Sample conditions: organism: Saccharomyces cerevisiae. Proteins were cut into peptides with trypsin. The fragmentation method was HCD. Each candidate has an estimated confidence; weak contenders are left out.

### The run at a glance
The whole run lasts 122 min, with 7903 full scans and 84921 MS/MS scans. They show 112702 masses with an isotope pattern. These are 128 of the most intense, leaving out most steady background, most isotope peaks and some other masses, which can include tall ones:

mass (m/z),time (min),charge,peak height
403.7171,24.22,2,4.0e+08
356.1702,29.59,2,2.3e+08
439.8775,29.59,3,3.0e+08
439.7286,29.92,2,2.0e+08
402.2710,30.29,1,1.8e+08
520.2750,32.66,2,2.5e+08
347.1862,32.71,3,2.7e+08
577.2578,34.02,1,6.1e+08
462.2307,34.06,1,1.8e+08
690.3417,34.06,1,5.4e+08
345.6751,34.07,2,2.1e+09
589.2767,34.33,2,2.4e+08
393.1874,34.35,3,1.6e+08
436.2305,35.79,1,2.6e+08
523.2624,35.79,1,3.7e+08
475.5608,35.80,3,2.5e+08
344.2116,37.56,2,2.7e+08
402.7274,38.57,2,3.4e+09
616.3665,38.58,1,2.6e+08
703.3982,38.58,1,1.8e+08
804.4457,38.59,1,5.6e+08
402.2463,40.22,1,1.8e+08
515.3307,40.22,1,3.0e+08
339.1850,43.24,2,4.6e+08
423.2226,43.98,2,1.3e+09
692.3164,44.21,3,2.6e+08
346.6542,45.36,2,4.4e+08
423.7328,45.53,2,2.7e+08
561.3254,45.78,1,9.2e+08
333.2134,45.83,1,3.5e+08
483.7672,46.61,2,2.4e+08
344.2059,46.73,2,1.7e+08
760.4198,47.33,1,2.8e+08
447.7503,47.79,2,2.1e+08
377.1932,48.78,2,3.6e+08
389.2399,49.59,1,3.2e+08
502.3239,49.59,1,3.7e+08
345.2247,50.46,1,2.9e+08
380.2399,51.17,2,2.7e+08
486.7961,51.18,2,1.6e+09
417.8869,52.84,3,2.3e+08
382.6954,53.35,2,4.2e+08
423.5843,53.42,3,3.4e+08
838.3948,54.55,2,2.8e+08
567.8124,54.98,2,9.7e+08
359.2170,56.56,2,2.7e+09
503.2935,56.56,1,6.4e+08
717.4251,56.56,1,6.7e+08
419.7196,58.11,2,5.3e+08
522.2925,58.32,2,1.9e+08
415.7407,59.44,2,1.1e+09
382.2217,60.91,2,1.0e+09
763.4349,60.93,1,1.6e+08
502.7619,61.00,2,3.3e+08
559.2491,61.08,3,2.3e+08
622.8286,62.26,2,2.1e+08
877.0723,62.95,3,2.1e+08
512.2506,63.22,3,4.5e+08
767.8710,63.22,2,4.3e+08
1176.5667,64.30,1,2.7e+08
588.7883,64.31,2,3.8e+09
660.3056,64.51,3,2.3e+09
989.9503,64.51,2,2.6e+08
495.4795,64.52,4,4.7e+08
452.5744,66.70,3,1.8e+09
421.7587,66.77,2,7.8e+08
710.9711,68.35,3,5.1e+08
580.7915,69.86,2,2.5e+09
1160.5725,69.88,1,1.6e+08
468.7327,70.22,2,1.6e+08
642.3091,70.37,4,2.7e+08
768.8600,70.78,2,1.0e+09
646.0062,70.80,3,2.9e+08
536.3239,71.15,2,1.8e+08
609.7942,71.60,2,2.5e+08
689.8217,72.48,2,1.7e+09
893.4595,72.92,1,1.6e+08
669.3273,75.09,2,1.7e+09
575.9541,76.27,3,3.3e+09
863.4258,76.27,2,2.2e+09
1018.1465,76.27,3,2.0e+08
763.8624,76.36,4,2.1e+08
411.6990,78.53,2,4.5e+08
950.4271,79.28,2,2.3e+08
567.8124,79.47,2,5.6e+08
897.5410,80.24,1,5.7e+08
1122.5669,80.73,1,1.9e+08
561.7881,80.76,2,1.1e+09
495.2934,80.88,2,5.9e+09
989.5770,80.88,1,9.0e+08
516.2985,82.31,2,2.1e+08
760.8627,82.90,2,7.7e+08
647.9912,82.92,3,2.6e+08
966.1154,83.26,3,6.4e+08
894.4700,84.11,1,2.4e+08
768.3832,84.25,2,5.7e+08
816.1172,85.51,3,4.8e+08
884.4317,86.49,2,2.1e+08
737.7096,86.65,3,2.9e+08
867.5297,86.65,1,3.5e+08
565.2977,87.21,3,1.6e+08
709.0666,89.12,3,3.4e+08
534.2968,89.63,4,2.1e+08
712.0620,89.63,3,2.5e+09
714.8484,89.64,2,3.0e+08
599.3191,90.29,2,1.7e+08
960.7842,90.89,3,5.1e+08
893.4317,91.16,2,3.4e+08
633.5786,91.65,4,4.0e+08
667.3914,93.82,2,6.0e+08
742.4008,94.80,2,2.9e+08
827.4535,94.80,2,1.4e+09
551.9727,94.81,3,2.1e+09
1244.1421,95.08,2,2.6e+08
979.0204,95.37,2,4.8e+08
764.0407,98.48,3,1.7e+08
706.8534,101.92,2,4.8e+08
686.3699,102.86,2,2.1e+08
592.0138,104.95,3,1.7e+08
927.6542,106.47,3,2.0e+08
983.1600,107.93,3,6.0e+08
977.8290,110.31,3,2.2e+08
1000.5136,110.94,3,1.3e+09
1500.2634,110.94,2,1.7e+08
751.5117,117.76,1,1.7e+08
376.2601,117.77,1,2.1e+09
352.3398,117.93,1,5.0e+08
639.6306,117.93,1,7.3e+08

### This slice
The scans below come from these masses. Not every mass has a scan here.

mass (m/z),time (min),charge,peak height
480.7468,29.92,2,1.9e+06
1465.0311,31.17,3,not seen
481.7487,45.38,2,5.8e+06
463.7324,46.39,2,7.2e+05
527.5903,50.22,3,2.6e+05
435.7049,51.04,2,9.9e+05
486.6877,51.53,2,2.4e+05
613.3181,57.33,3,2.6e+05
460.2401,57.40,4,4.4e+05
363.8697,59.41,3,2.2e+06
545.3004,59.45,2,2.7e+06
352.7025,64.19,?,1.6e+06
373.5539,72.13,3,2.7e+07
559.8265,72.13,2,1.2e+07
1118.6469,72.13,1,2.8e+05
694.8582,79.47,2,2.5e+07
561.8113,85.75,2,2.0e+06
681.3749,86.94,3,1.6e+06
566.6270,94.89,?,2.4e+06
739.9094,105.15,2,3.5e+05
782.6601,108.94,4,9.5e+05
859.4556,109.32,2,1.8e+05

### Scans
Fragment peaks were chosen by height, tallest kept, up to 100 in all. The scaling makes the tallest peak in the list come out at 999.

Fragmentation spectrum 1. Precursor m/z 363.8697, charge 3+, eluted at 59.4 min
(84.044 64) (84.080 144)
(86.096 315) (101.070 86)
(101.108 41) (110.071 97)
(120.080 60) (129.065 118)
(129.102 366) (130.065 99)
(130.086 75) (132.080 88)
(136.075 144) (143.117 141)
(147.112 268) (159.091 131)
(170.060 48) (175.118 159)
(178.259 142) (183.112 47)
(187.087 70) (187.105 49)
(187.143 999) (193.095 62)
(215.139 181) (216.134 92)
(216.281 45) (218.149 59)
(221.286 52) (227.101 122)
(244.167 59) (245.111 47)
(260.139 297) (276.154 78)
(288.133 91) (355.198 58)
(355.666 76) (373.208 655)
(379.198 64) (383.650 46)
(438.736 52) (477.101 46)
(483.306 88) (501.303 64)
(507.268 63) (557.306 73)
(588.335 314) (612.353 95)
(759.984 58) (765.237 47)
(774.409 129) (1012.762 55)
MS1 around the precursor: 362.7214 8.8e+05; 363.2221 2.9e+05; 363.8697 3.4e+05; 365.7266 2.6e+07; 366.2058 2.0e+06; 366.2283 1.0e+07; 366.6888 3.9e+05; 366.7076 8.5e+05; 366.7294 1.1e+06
Matched peaks: E-H2O immonium at 84.044, K-NH3 immonium at 84.080, L/I immonium at 86.096, K immonium at 101.108, y1-H2O+ at 129.102, y1-NH3+ at 130.086, y1+ at 147.112, W immonium at 159.091, y3++ at 187.105, a2+ at 187.143, b2+ at 215.139, SK internal at 216.134, PE internal at 227.101, TW-CO internal at 260.139, y2+ at 276.154, TW internal at 288.133, y3-H2O+ at 355.198, y3+ at 373.208, y6-NH3++ at 379.198, y4+ at 501.303, y5+ at 588.335, y6+ at 774.409
Call: TLTWSKPEK (0.99)

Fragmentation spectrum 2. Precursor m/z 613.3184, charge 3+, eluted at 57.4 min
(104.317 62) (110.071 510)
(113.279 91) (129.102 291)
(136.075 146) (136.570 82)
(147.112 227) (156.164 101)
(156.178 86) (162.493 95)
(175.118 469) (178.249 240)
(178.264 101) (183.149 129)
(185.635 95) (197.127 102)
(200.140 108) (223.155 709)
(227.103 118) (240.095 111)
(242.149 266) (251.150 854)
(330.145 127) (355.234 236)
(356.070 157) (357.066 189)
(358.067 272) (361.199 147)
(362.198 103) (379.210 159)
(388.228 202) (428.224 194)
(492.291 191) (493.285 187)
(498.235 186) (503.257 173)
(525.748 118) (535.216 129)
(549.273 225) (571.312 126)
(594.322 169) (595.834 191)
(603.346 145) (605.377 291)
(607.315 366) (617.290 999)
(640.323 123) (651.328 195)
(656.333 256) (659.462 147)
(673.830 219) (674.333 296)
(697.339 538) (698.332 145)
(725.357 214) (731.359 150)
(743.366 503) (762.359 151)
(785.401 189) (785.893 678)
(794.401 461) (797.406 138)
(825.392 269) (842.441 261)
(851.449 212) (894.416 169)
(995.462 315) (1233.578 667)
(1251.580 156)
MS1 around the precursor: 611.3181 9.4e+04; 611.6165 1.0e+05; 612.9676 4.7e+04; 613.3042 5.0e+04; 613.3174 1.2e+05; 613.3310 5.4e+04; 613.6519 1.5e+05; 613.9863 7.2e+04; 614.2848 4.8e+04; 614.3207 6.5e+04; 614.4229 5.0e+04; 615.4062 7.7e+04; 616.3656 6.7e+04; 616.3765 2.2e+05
Matched peaks: H immonium at 110.071, y2-NH3++ at 136.570, y1+ at 175.118, a2+ at 223.155, LQ internal at 242.149, b2+ at 251.150, LQL internal at 355.234, b3-H2O+ at 361.199, b3+ at 379.210, y3+ at 388.228, b4+ at 492.291, y4+ at 503.257, b10++ at 571.312, b5+ at 605.377, precursor-H2O+++ at 607.315, y11++ at 617.290, y5+ at 640.323, y12++ at 673.830, y12++ M+1 at 674.333, y6+ at 697.339, y14-H2O++ at 785.401, y14-NH3++ at 785.893, y14++ at 794.401, y7+ at 825.392, y15-NH3++ at 842.441, y11+ at 1233.578
Call: HLQLLPSSHQGHDVNR (0.99)

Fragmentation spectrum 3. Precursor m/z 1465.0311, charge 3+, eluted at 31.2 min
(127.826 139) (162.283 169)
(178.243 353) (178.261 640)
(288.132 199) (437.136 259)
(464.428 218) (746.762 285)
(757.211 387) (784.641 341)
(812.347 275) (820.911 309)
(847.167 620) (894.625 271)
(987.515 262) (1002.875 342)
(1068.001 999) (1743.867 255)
Matched peaks: b19++ at 1068.001, b16+ at 1743.867
Call: HMGLM[+15.9949]LATC[+71.0371]SADGIVRVYEAPDVMNLSQWSLQHEISC[+71.0371]K picked at isotope +2 (0.35) or HM[+15.9949]GLMLATC[+71.0371]SADGIVRVYEAPDVMNLSQWSLQHEISC[+71.0371]K picked at isotope +2 (0.20)

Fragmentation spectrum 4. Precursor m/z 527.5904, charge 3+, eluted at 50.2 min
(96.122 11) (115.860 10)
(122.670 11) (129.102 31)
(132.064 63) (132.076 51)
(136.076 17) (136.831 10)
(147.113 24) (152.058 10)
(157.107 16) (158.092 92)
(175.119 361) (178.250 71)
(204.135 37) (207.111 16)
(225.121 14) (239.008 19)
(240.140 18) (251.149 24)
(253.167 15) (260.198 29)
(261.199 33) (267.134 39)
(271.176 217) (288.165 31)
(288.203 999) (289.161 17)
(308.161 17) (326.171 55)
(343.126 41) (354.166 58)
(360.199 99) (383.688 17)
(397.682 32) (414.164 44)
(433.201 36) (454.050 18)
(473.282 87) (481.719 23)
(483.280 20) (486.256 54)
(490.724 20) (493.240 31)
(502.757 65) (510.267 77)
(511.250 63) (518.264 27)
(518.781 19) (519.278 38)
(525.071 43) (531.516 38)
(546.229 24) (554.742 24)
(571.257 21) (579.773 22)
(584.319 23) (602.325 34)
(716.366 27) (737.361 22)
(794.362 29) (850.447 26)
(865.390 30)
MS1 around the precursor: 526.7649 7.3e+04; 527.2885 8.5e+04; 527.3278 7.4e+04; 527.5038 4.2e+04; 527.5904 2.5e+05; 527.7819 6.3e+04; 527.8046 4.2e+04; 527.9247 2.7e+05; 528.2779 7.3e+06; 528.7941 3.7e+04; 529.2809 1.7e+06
Matched peaks: Y immonium at 136.076, y1-H2O+ at 157.107, y1-NH3+ at 158.092, y1+ at 175.119, b2+ at 251.149, b4-H2O++ at 267.134, y2+ at 289.161, y3+ at 360.199, b6++ at 397.682, b7++ at 433.201, y4+ at 473.282, b9-NH3++ at 546.229, b9++ at 554.742, y5-H2O+ at 584.319, y5+ at 602.325, y6+ at 716.366, b6+ at 794.362, b7+ at 865.390
Call: LHHYENANELANR (0.99)

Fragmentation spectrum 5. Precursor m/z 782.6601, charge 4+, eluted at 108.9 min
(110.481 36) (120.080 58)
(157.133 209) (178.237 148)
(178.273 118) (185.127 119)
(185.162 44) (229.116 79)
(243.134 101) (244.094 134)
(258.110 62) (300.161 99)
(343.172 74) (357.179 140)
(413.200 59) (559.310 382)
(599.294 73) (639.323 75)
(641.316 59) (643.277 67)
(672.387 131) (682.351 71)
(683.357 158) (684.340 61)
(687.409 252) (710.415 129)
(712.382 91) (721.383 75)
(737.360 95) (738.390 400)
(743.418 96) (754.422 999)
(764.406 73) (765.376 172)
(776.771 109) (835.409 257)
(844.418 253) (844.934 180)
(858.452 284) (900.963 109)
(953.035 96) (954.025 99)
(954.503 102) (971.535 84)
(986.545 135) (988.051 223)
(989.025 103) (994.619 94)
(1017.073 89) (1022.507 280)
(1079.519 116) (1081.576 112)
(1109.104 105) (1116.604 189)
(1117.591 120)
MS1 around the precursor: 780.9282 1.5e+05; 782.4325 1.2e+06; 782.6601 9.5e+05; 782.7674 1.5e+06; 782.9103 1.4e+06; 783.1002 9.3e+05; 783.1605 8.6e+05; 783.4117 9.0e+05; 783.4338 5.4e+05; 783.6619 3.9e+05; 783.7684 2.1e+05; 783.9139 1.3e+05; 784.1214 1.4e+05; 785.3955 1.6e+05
Matched peaks: b7-NH3++ at 357.179, y5+ at 559.310, y6+ at 672.387, y13-NH3++ at 712.382, b14++ at 737.360, y7+ at 743.418, b16-H2O++ at 835.409, b16++ at 844.418, y8+ at 858.452, b17++ at 900.963, y9-NH3+ at 954.503, y9+ at 971.535, b19++ at 1022.507
Call: KAIDSSQTAGYHVDLTIQDLLDAIPDISK (0.90)

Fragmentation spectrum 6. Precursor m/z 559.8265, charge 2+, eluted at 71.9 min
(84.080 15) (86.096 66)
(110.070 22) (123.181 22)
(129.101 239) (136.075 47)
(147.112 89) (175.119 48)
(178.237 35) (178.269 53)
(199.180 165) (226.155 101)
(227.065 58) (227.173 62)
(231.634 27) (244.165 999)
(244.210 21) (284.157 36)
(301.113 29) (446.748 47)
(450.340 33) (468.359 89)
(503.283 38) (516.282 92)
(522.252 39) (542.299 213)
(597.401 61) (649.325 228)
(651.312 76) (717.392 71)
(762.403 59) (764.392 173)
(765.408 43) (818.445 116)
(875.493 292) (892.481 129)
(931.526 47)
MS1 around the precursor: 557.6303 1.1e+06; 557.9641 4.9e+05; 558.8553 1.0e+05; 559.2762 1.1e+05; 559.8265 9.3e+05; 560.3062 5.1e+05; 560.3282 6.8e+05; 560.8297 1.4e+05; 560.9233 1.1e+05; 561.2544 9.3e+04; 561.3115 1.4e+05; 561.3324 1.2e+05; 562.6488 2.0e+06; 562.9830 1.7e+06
Matched peaks: K-NH3 immonium at 84.080, L/I immonium at 86.096, y1-H2O+ at 129.101, Y immonium at 136.075, y1+ at 147.112, a2+ at 199.180, y2-H2O+ at 226.155, b2+ at 227.173, y2+ at 244.165, y7++ at 446.748, b4-H2O+ at 450.340, b4+ at 468.359, y8++ at 503.283, y4+ at 522.252, b5+ at 597.401, y6+ at 764.392, b7+ at 875.493, y7+ at 892.481
Call: LLKLEYDPK (0.99)

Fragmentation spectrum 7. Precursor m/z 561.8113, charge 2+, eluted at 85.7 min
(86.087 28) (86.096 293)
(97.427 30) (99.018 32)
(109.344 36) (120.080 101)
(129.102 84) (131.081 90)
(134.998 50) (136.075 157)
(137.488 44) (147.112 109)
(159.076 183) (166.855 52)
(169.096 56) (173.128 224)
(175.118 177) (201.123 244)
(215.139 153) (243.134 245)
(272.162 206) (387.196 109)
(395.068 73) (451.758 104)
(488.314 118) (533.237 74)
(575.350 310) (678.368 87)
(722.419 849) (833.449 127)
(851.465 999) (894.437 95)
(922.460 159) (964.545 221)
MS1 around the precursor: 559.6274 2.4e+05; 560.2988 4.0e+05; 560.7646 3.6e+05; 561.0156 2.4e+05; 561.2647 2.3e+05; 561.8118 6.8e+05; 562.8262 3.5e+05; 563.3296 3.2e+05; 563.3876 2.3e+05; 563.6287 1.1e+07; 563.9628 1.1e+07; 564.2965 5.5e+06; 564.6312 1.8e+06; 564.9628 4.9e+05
Matched peaks: L/I immonium at 86.096, F immonium at 120.080, a2+ at 131.081, b2+ at 159.076, y1+ at 175.118, TI internal at 215.139, IE internal at 243.134, b3+ at 272.162, y4+ at 488.314, y5+ at 575.350, y6+ at 722.419, y7-H2O+ at 833.449, y7+ at 851.465, y8+ at 964.545
Call: SAIEFSTIVR (0.99)

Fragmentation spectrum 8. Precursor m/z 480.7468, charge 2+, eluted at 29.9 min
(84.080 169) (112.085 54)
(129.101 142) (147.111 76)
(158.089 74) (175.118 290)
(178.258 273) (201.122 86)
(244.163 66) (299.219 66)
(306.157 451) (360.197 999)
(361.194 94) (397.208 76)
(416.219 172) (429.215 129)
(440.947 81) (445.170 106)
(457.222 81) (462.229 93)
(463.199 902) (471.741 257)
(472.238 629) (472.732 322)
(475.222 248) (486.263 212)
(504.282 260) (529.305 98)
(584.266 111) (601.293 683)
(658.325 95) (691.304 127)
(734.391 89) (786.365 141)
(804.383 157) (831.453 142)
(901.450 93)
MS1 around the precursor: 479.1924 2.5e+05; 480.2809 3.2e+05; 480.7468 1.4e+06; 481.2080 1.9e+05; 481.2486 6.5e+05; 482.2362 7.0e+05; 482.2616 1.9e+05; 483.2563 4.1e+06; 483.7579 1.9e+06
Matched peaks: R-NH3 immonium at 112.085, y1-NH3+ at 158.089, y1+ at 175.118, IS internal at 201.122, y3+ at 360.197, precursor-H2O++ at 471.741, precursor-NH3++ at 472.238, y4+ at 475.222, b4+ at 486.263, b5-NH3+ at 584.266, b5+ at 601.293, b6+ at 658.325, y6+ at 691.304, b7+ at 786.365, y7+ at 804.383
Call: RISEN(deam)GQR (0.99)

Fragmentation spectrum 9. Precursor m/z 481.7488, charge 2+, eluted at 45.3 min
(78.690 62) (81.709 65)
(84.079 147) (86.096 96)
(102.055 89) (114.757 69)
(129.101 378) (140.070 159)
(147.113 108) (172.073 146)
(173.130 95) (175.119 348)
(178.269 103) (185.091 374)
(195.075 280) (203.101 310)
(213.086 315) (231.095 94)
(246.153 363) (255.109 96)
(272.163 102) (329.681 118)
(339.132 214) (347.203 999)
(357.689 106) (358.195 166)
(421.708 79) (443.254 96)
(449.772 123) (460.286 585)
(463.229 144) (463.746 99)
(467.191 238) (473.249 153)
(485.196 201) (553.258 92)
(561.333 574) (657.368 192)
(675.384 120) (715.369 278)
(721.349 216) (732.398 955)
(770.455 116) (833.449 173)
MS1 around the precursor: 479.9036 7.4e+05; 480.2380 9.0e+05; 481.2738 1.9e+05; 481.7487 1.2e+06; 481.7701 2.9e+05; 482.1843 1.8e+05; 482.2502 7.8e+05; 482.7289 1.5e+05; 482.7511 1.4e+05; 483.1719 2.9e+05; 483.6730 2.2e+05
Matched peaks: L/I immonium at 86.096, a1+ at 102.055, GN internal at 172.073, y1+ at 175.119, a2+ at 203.101, b2-H2O+ at 213.086, b2+ at 231.095, y2+ at 246.153, y5-H2O++ at 272.163, y6-NH3++ at 329.681, y3+ at 347.203, y7-NH3++ at 358.195, y4-NH3+ at 443.254, y4+ at 460.286, b5-H2O+ at 485.196, y5+ at 561.333, y6-H2O+ at 657.368, y6+ at 675.384, y7-NH3+ at 715.369, y7+ at 732.398, y8+ at 833.449
Call: ETGNTLTAR (0.99)

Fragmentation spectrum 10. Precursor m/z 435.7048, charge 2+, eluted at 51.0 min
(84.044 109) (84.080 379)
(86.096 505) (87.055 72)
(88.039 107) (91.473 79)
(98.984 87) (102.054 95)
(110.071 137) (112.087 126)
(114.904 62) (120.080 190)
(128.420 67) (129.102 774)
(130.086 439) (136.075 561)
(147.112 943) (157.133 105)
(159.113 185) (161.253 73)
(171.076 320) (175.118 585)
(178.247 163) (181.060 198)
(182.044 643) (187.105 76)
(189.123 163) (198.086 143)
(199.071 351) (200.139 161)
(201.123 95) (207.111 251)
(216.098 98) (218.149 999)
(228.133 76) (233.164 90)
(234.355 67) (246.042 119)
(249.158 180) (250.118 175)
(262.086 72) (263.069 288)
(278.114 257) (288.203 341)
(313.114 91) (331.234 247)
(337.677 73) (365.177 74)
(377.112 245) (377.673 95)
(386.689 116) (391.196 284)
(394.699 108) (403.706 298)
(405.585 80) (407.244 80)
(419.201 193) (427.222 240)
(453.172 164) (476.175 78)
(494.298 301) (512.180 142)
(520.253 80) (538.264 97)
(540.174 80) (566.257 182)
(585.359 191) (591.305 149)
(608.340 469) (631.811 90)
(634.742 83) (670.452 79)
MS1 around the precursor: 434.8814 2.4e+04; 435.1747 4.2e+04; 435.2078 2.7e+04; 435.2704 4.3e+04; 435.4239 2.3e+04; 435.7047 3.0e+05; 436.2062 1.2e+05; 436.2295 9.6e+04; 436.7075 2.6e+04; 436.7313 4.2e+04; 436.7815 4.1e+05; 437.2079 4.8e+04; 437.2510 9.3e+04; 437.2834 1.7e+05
Matched peaks: K-NH3 immonium at 84.080, L/I immonium at 86.096, N immonium at 87.055, a1+ at 88.039, y1-H2O+ at 129.102, y1-NH3+ at 130.086, Y immonium at 136.075, y1+ at 147.112, b2-CH4SO+ at 199.071, y2-H2O+ at 200.139, y2-NH3+ at 201.123, y2+ at 218.149, b2+ at 263.069, b3-CH4SO+ at 313.114, y3+ at 331.234, b3+ at 377.112, NYI internal at 391.196, precursor-CH4SO++ at 403.706, b4-CH4SO+ at 476.175, y4+ at 494.298, a4+ at 512.180, b4+ at 540.174, y5+ at 608.340
Call: DM(ox)NYIAK (0.99)

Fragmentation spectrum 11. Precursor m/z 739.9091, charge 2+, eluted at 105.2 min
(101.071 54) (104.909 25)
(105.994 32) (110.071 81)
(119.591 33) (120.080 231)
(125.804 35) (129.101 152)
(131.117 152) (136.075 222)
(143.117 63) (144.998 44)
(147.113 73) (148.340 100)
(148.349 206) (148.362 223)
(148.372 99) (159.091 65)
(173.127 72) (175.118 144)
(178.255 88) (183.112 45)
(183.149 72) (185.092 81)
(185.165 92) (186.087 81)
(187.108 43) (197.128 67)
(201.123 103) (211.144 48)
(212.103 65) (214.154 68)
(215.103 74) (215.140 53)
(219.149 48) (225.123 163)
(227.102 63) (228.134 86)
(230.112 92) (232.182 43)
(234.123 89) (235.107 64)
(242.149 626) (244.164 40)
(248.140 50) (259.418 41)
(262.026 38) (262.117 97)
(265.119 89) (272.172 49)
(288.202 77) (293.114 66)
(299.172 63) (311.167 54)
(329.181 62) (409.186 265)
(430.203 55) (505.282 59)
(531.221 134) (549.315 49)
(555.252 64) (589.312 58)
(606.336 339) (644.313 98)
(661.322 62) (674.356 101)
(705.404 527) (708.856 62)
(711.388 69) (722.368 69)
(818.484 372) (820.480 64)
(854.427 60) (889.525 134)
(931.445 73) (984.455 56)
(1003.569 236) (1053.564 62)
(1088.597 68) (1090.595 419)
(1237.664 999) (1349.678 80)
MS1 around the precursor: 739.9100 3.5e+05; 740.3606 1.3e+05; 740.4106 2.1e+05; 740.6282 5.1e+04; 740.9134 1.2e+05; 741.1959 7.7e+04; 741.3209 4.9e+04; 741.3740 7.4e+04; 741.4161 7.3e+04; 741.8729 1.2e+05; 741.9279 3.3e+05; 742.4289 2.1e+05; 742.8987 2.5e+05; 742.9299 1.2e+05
Matched peaks: Q immonium at 101.071, F immonium at 120.080, y1+ at 175.118, NA internal at 186.087, a2+ at 214.154, b2-NH3+ at 225.123, NF-CO internal at 234.123, FS internal at 235.107, b2+ at 242.149, NF internal at 262.117, y2+ at 288.202, NAI internal at 299.172, y4+ at 549.315, y5-NH3+ at 589.312, y5+ at 606.336, b6-NH3+ at 644.313, b6+ at 661.322, y12-H2O++ at 674.356, y6+ at 705.404, y7+ at 818.484, y8+ at 889.525, y9+ at 1003.569, y10+ at 1090.595, y11+ at 1237.664
Call: IQFSNAIVGNFLR (0.99)

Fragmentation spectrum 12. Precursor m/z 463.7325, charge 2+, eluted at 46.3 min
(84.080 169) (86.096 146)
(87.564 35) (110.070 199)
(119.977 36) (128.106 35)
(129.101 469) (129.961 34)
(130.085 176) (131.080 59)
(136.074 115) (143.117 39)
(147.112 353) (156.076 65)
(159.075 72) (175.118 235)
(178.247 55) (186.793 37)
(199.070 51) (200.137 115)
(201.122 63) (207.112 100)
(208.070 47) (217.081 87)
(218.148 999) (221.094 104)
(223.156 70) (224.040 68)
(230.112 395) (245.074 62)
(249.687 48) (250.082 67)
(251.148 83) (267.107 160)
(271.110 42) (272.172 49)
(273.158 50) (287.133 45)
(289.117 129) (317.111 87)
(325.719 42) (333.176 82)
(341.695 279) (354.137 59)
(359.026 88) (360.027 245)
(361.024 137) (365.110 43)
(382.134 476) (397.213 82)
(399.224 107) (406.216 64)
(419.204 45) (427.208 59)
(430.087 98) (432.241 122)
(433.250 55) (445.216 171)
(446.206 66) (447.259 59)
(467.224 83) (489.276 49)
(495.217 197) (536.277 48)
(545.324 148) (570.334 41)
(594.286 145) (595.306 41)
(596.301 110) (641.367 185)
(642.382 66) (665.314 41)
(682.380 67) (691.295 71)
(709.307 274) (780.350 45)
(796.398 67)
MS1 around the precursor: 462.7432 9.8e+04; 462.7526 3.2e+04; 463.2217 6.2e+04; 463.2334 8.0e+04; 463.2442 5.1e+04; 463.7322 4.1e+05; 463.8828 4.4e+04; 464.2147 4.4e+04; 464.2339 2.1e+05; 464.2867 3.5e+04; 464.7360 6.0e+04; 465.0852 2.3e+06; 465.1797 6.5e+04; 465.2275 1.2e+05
Matched peaks: K-NH3 immonium at 84.080, L/I immonium at 86.096, H immonium at 110.070, y1-H2O+ at 129.101, y1-NH3+ at 130.085, y1+ at 147.112, y2-H2O+ at 200.137, y2-NH3+ at 201.122, a2+ at 217.081, y2+ at 218.148, b2+ at 245.074, HI internal at 251.148, EH internal at 267.107, y3+ at 333.176, y6++ at 341.695, a3+ at 354.137, b3-NH3+ at 365.110, b3+ at 382.134, y7-H2O++ at 397.213, y7++ at 406.216, y4+ at 432.241, a4+ at 467.224, b4+ at 495.217, y5+ at 545.324, b5+ at 594.286, y6+ at 682.380, b6-H2O+ at 691.295, b6+ at 709.307, b7+ at 780.350
Call: N(deam)EHIVDAK (0.99)

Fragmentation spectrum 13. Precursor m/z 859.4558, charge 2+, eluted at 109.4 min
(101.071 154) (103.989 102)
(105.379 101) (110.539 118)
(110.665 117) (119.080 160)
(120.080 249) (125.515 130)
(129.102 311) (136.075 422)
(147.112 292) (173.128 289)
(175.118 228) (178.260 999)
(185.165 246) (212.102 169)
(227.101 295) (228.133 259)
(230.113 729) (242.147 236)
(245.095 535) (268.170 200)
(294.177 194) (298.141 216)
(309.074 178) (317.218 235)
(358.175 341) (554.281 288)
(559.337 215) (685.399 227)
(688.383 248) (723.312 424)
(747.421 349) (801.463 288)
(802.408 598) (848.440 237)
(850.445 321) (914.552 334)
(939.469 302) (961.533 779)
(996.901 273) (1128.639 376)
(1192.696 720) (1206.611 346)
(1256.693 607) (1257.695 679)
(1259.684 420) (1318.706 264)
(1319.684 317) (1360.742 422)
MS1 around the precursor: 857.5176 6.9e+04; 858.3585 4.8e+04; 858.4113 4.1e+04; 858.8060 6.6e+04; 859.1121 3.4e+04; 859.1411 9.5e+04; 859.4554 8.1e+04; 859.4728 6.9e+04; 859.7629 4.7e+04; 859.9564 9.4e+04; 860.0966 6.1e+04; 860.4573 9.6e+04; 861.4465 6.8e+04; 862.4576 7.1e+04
Matched peaks: Q immonium at 101.071, y1-H2O+ at 129.102, y1+ at 147.112, b2-H2O+ at 212.102, b2+ at 230.113, y3+ at 317.218, b3+ at 358.175, y5+ at 559.337, y6+ at 688.383, y7+ at 801.463, precursor-H2O++ at 850.445, y8+ at 914.552, y10+ at 1128.639, y11+ at 1259.684, y12+ at 1360.742
Call: TQQTMDVILEELGLK (0.99)
Probably co-isolated: KGDTVAIYLPM(ox)IPEAVIAM(ox)LAVAR (3+), giving y1+ at 175.118, b8+ at 848.440, b9+ at 961.533, y12+ at 1256.693, b12+ at 1318.706

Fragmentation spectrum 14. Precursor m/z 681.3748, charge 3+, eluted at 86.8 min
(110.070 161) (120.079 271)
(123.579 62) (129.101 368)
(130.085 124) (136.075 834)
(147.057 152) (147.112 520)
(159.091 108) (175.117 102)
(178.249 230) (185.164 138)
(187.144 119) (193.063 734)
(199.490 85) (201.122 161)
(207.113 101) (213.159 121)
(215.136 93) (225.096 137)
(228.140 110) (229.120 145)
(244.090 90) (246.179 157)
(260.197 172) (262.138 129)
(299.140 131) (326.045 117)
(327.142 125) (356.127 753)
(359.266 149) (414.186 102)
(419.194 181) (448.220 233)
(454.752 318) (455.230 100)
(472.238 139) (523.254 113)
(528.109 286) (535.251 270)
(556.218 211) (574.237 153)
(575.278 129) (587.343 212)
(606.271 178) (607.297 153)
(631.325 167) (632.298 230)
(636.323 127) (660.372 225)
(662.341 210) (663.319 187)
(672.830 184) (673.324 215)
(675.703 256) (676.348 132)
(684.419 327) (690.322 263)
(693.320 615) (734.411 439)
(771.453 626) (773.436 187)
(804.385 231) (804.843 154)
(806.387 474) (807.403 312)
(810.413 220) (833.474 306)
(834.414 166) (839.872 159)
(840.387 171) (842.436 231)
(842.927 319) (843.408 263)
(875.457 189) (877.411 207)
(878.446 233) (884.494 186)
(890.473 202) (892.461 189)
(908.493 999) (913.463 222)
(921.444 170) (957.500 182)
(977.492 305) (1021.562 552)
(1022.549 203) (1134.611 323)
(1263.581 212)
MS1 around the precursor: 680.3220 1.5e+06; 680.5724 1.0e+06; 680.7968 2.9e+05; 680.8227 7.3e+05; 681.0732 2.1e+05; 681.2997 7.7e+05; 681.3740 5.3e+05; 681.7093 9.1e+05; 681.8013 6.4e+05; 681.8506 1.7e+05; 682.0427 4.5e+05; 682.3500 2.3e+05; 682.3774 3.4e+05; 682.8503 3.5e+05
Matched peaks: H immonium at 110.070, F immonium at 120.079, y1-H2O+ at 129.101, y1-NH3+ at 130.085, y1+ at 147.112, y2+ at 260.197, y3+ at 359.266, b7++ at 419.194, b4+ at 448.220, y8++ at 454.752, b11++ at 636.323, precursor-NH3+++ at 675.703, y6+ at 684.419, b6+ at 690.322, y7+ at 771.453, y15++ at 833.474, b15++ at 842.436, y17++ at 957.500, b10+ at 1134.611
Call: KM(ox)TAQNFAIIHSPIDVLK (0.99)

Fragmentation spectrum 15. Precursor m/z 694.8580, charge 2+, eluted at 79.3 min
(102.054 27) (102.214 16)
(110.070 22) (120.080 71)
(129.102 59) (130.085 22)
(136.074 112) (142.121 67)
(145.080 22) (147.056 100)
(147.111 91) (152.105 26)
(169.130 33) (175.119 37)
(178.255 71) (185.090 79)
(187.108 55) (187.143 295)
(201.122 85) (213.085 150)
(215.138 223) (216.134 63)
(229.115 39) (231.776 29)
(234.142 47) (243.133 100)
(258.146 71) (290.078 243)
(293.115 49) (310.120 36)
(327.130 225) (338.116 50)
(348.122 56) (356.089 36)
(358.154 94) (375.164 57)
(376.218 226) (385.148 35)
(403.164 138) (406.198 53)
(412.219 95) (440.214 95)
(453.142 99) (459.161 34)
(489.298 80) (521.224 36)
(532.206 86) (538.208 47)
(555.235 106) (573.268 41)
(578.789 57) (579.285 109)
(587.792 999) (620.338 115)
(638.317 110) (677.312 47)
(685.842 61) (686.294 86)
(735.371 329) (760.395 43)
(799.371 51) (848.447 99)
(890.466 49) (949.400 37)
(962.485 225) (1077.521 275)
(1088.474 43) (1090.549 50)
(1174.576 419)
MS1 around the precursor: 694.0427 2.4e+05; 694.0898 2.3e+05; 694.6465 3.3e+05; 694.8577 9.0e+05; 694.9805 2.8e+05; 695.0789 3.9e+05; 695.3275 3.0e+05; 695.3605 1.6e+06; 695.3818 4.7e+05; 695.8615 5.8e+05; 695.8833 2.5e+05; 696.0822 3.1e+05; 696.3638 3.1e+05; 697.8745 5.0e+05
Matched peaks: y1-H2O+ at 129.102, y1-NH3+ at 130.085, y1+ at 147.111, PD-CO internal at 185.090, a2+ at 187.143, ID-CO internal at 201.122, PD internal at 213.085, b2+ at 215.138, ID internal at 229.115, y2-NH3+ at 258.146, PDN internal at 327.130, y3+ at 376.218, PDNI internal at 440.214, y4+ at 489.298, PDNID internal at 555.235, y10-H2O++ at 578.789, y10-NH3++ at 579.285, y10++ at 587.792, y5+ at 620.338, y11++ at 638.317, precursor-H2O++ at 685.842, y6+ at 735.371, y7+ at 848.447, y8+ at 962.485, y9+ at 1077.521, y10+ at 1174.576
Call: LTPDNIDMITQK (0.99)

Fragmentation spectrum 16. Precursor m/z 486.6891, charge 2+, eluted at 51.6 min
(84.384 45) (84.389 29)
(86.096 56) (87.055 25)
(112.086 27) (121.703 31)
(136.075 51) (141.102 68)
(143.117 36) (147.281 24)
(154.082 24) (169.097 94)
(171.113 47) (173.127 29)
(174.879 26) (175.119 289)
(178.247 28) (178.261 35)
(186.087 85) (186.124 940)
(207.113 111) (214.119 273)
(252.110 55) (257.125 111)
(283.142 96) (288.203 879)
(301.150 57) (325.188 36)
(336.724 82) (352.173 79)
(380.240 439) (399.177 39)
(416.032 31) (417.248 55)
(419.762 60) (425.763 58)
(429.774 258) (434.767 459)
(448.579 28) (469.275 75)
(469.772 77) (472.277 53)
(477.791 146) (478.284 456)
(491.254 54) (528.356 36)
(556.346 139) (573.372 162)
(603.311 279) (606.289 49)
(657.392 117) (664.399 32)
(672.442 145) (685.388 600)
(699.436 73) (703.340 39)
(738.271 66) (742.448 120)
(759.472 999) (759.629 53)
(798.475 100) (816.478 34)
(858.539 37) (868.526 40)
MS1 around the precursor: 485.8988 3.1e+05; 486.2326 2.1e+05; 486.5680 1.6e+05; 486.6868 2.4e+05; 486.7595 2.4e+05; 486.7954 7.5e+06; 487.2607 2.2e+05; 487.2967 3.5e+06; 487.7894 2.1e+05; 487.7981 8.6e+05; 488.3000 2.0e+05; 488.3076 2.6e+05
Matched peaks: none made
Call: none found

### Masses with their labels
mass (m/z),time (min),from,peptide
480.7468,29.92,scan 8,RISEN(deam)GQR
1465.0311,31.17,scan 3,HMGLM[+15.9949]LATC[+71.0371]SADGIVRVYEAPDVMNLSQWSLQHEISC[+71.0371]K picked at isotope +2 (only a guess)
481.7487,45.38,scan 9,ETGNTLTAR
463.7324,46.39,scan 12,N(deam)EHIVDAK
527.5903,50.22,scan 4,LHHYENANELANR
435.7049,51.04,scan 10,DM(ox)NYIAK
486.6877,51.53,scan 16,unlabelled
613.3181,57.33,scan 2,HLQLLPSSHQGHDVNR
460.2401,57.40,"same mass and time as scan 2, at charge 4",HLQLLPSSHQGHDVNR
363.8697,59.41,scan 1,TLTWSKPEK
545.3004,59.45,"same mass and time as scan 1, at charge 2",TLTWSKPEK
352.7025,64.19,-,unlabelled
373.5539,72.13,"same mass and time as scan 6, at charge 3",LLKLEYDPK
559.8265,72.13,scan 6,LLKLEYDPK
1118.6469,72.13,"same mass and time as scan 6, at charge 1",LLKLEYDPK
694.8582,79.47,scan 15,LTPDNIDMITQK
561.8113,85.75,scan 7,SAIEFSTIVR
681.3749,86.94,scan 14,KM(ox)TAQNFAIIHSPIDVLK
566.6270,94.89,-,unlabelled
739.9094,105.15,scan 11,IQFSNAIVGNFLR
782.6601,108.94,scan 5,KAIDSSQTAGYHVDLTIQDLLDAIPDISK
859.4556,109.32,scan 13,TQQTMDVILEELGLK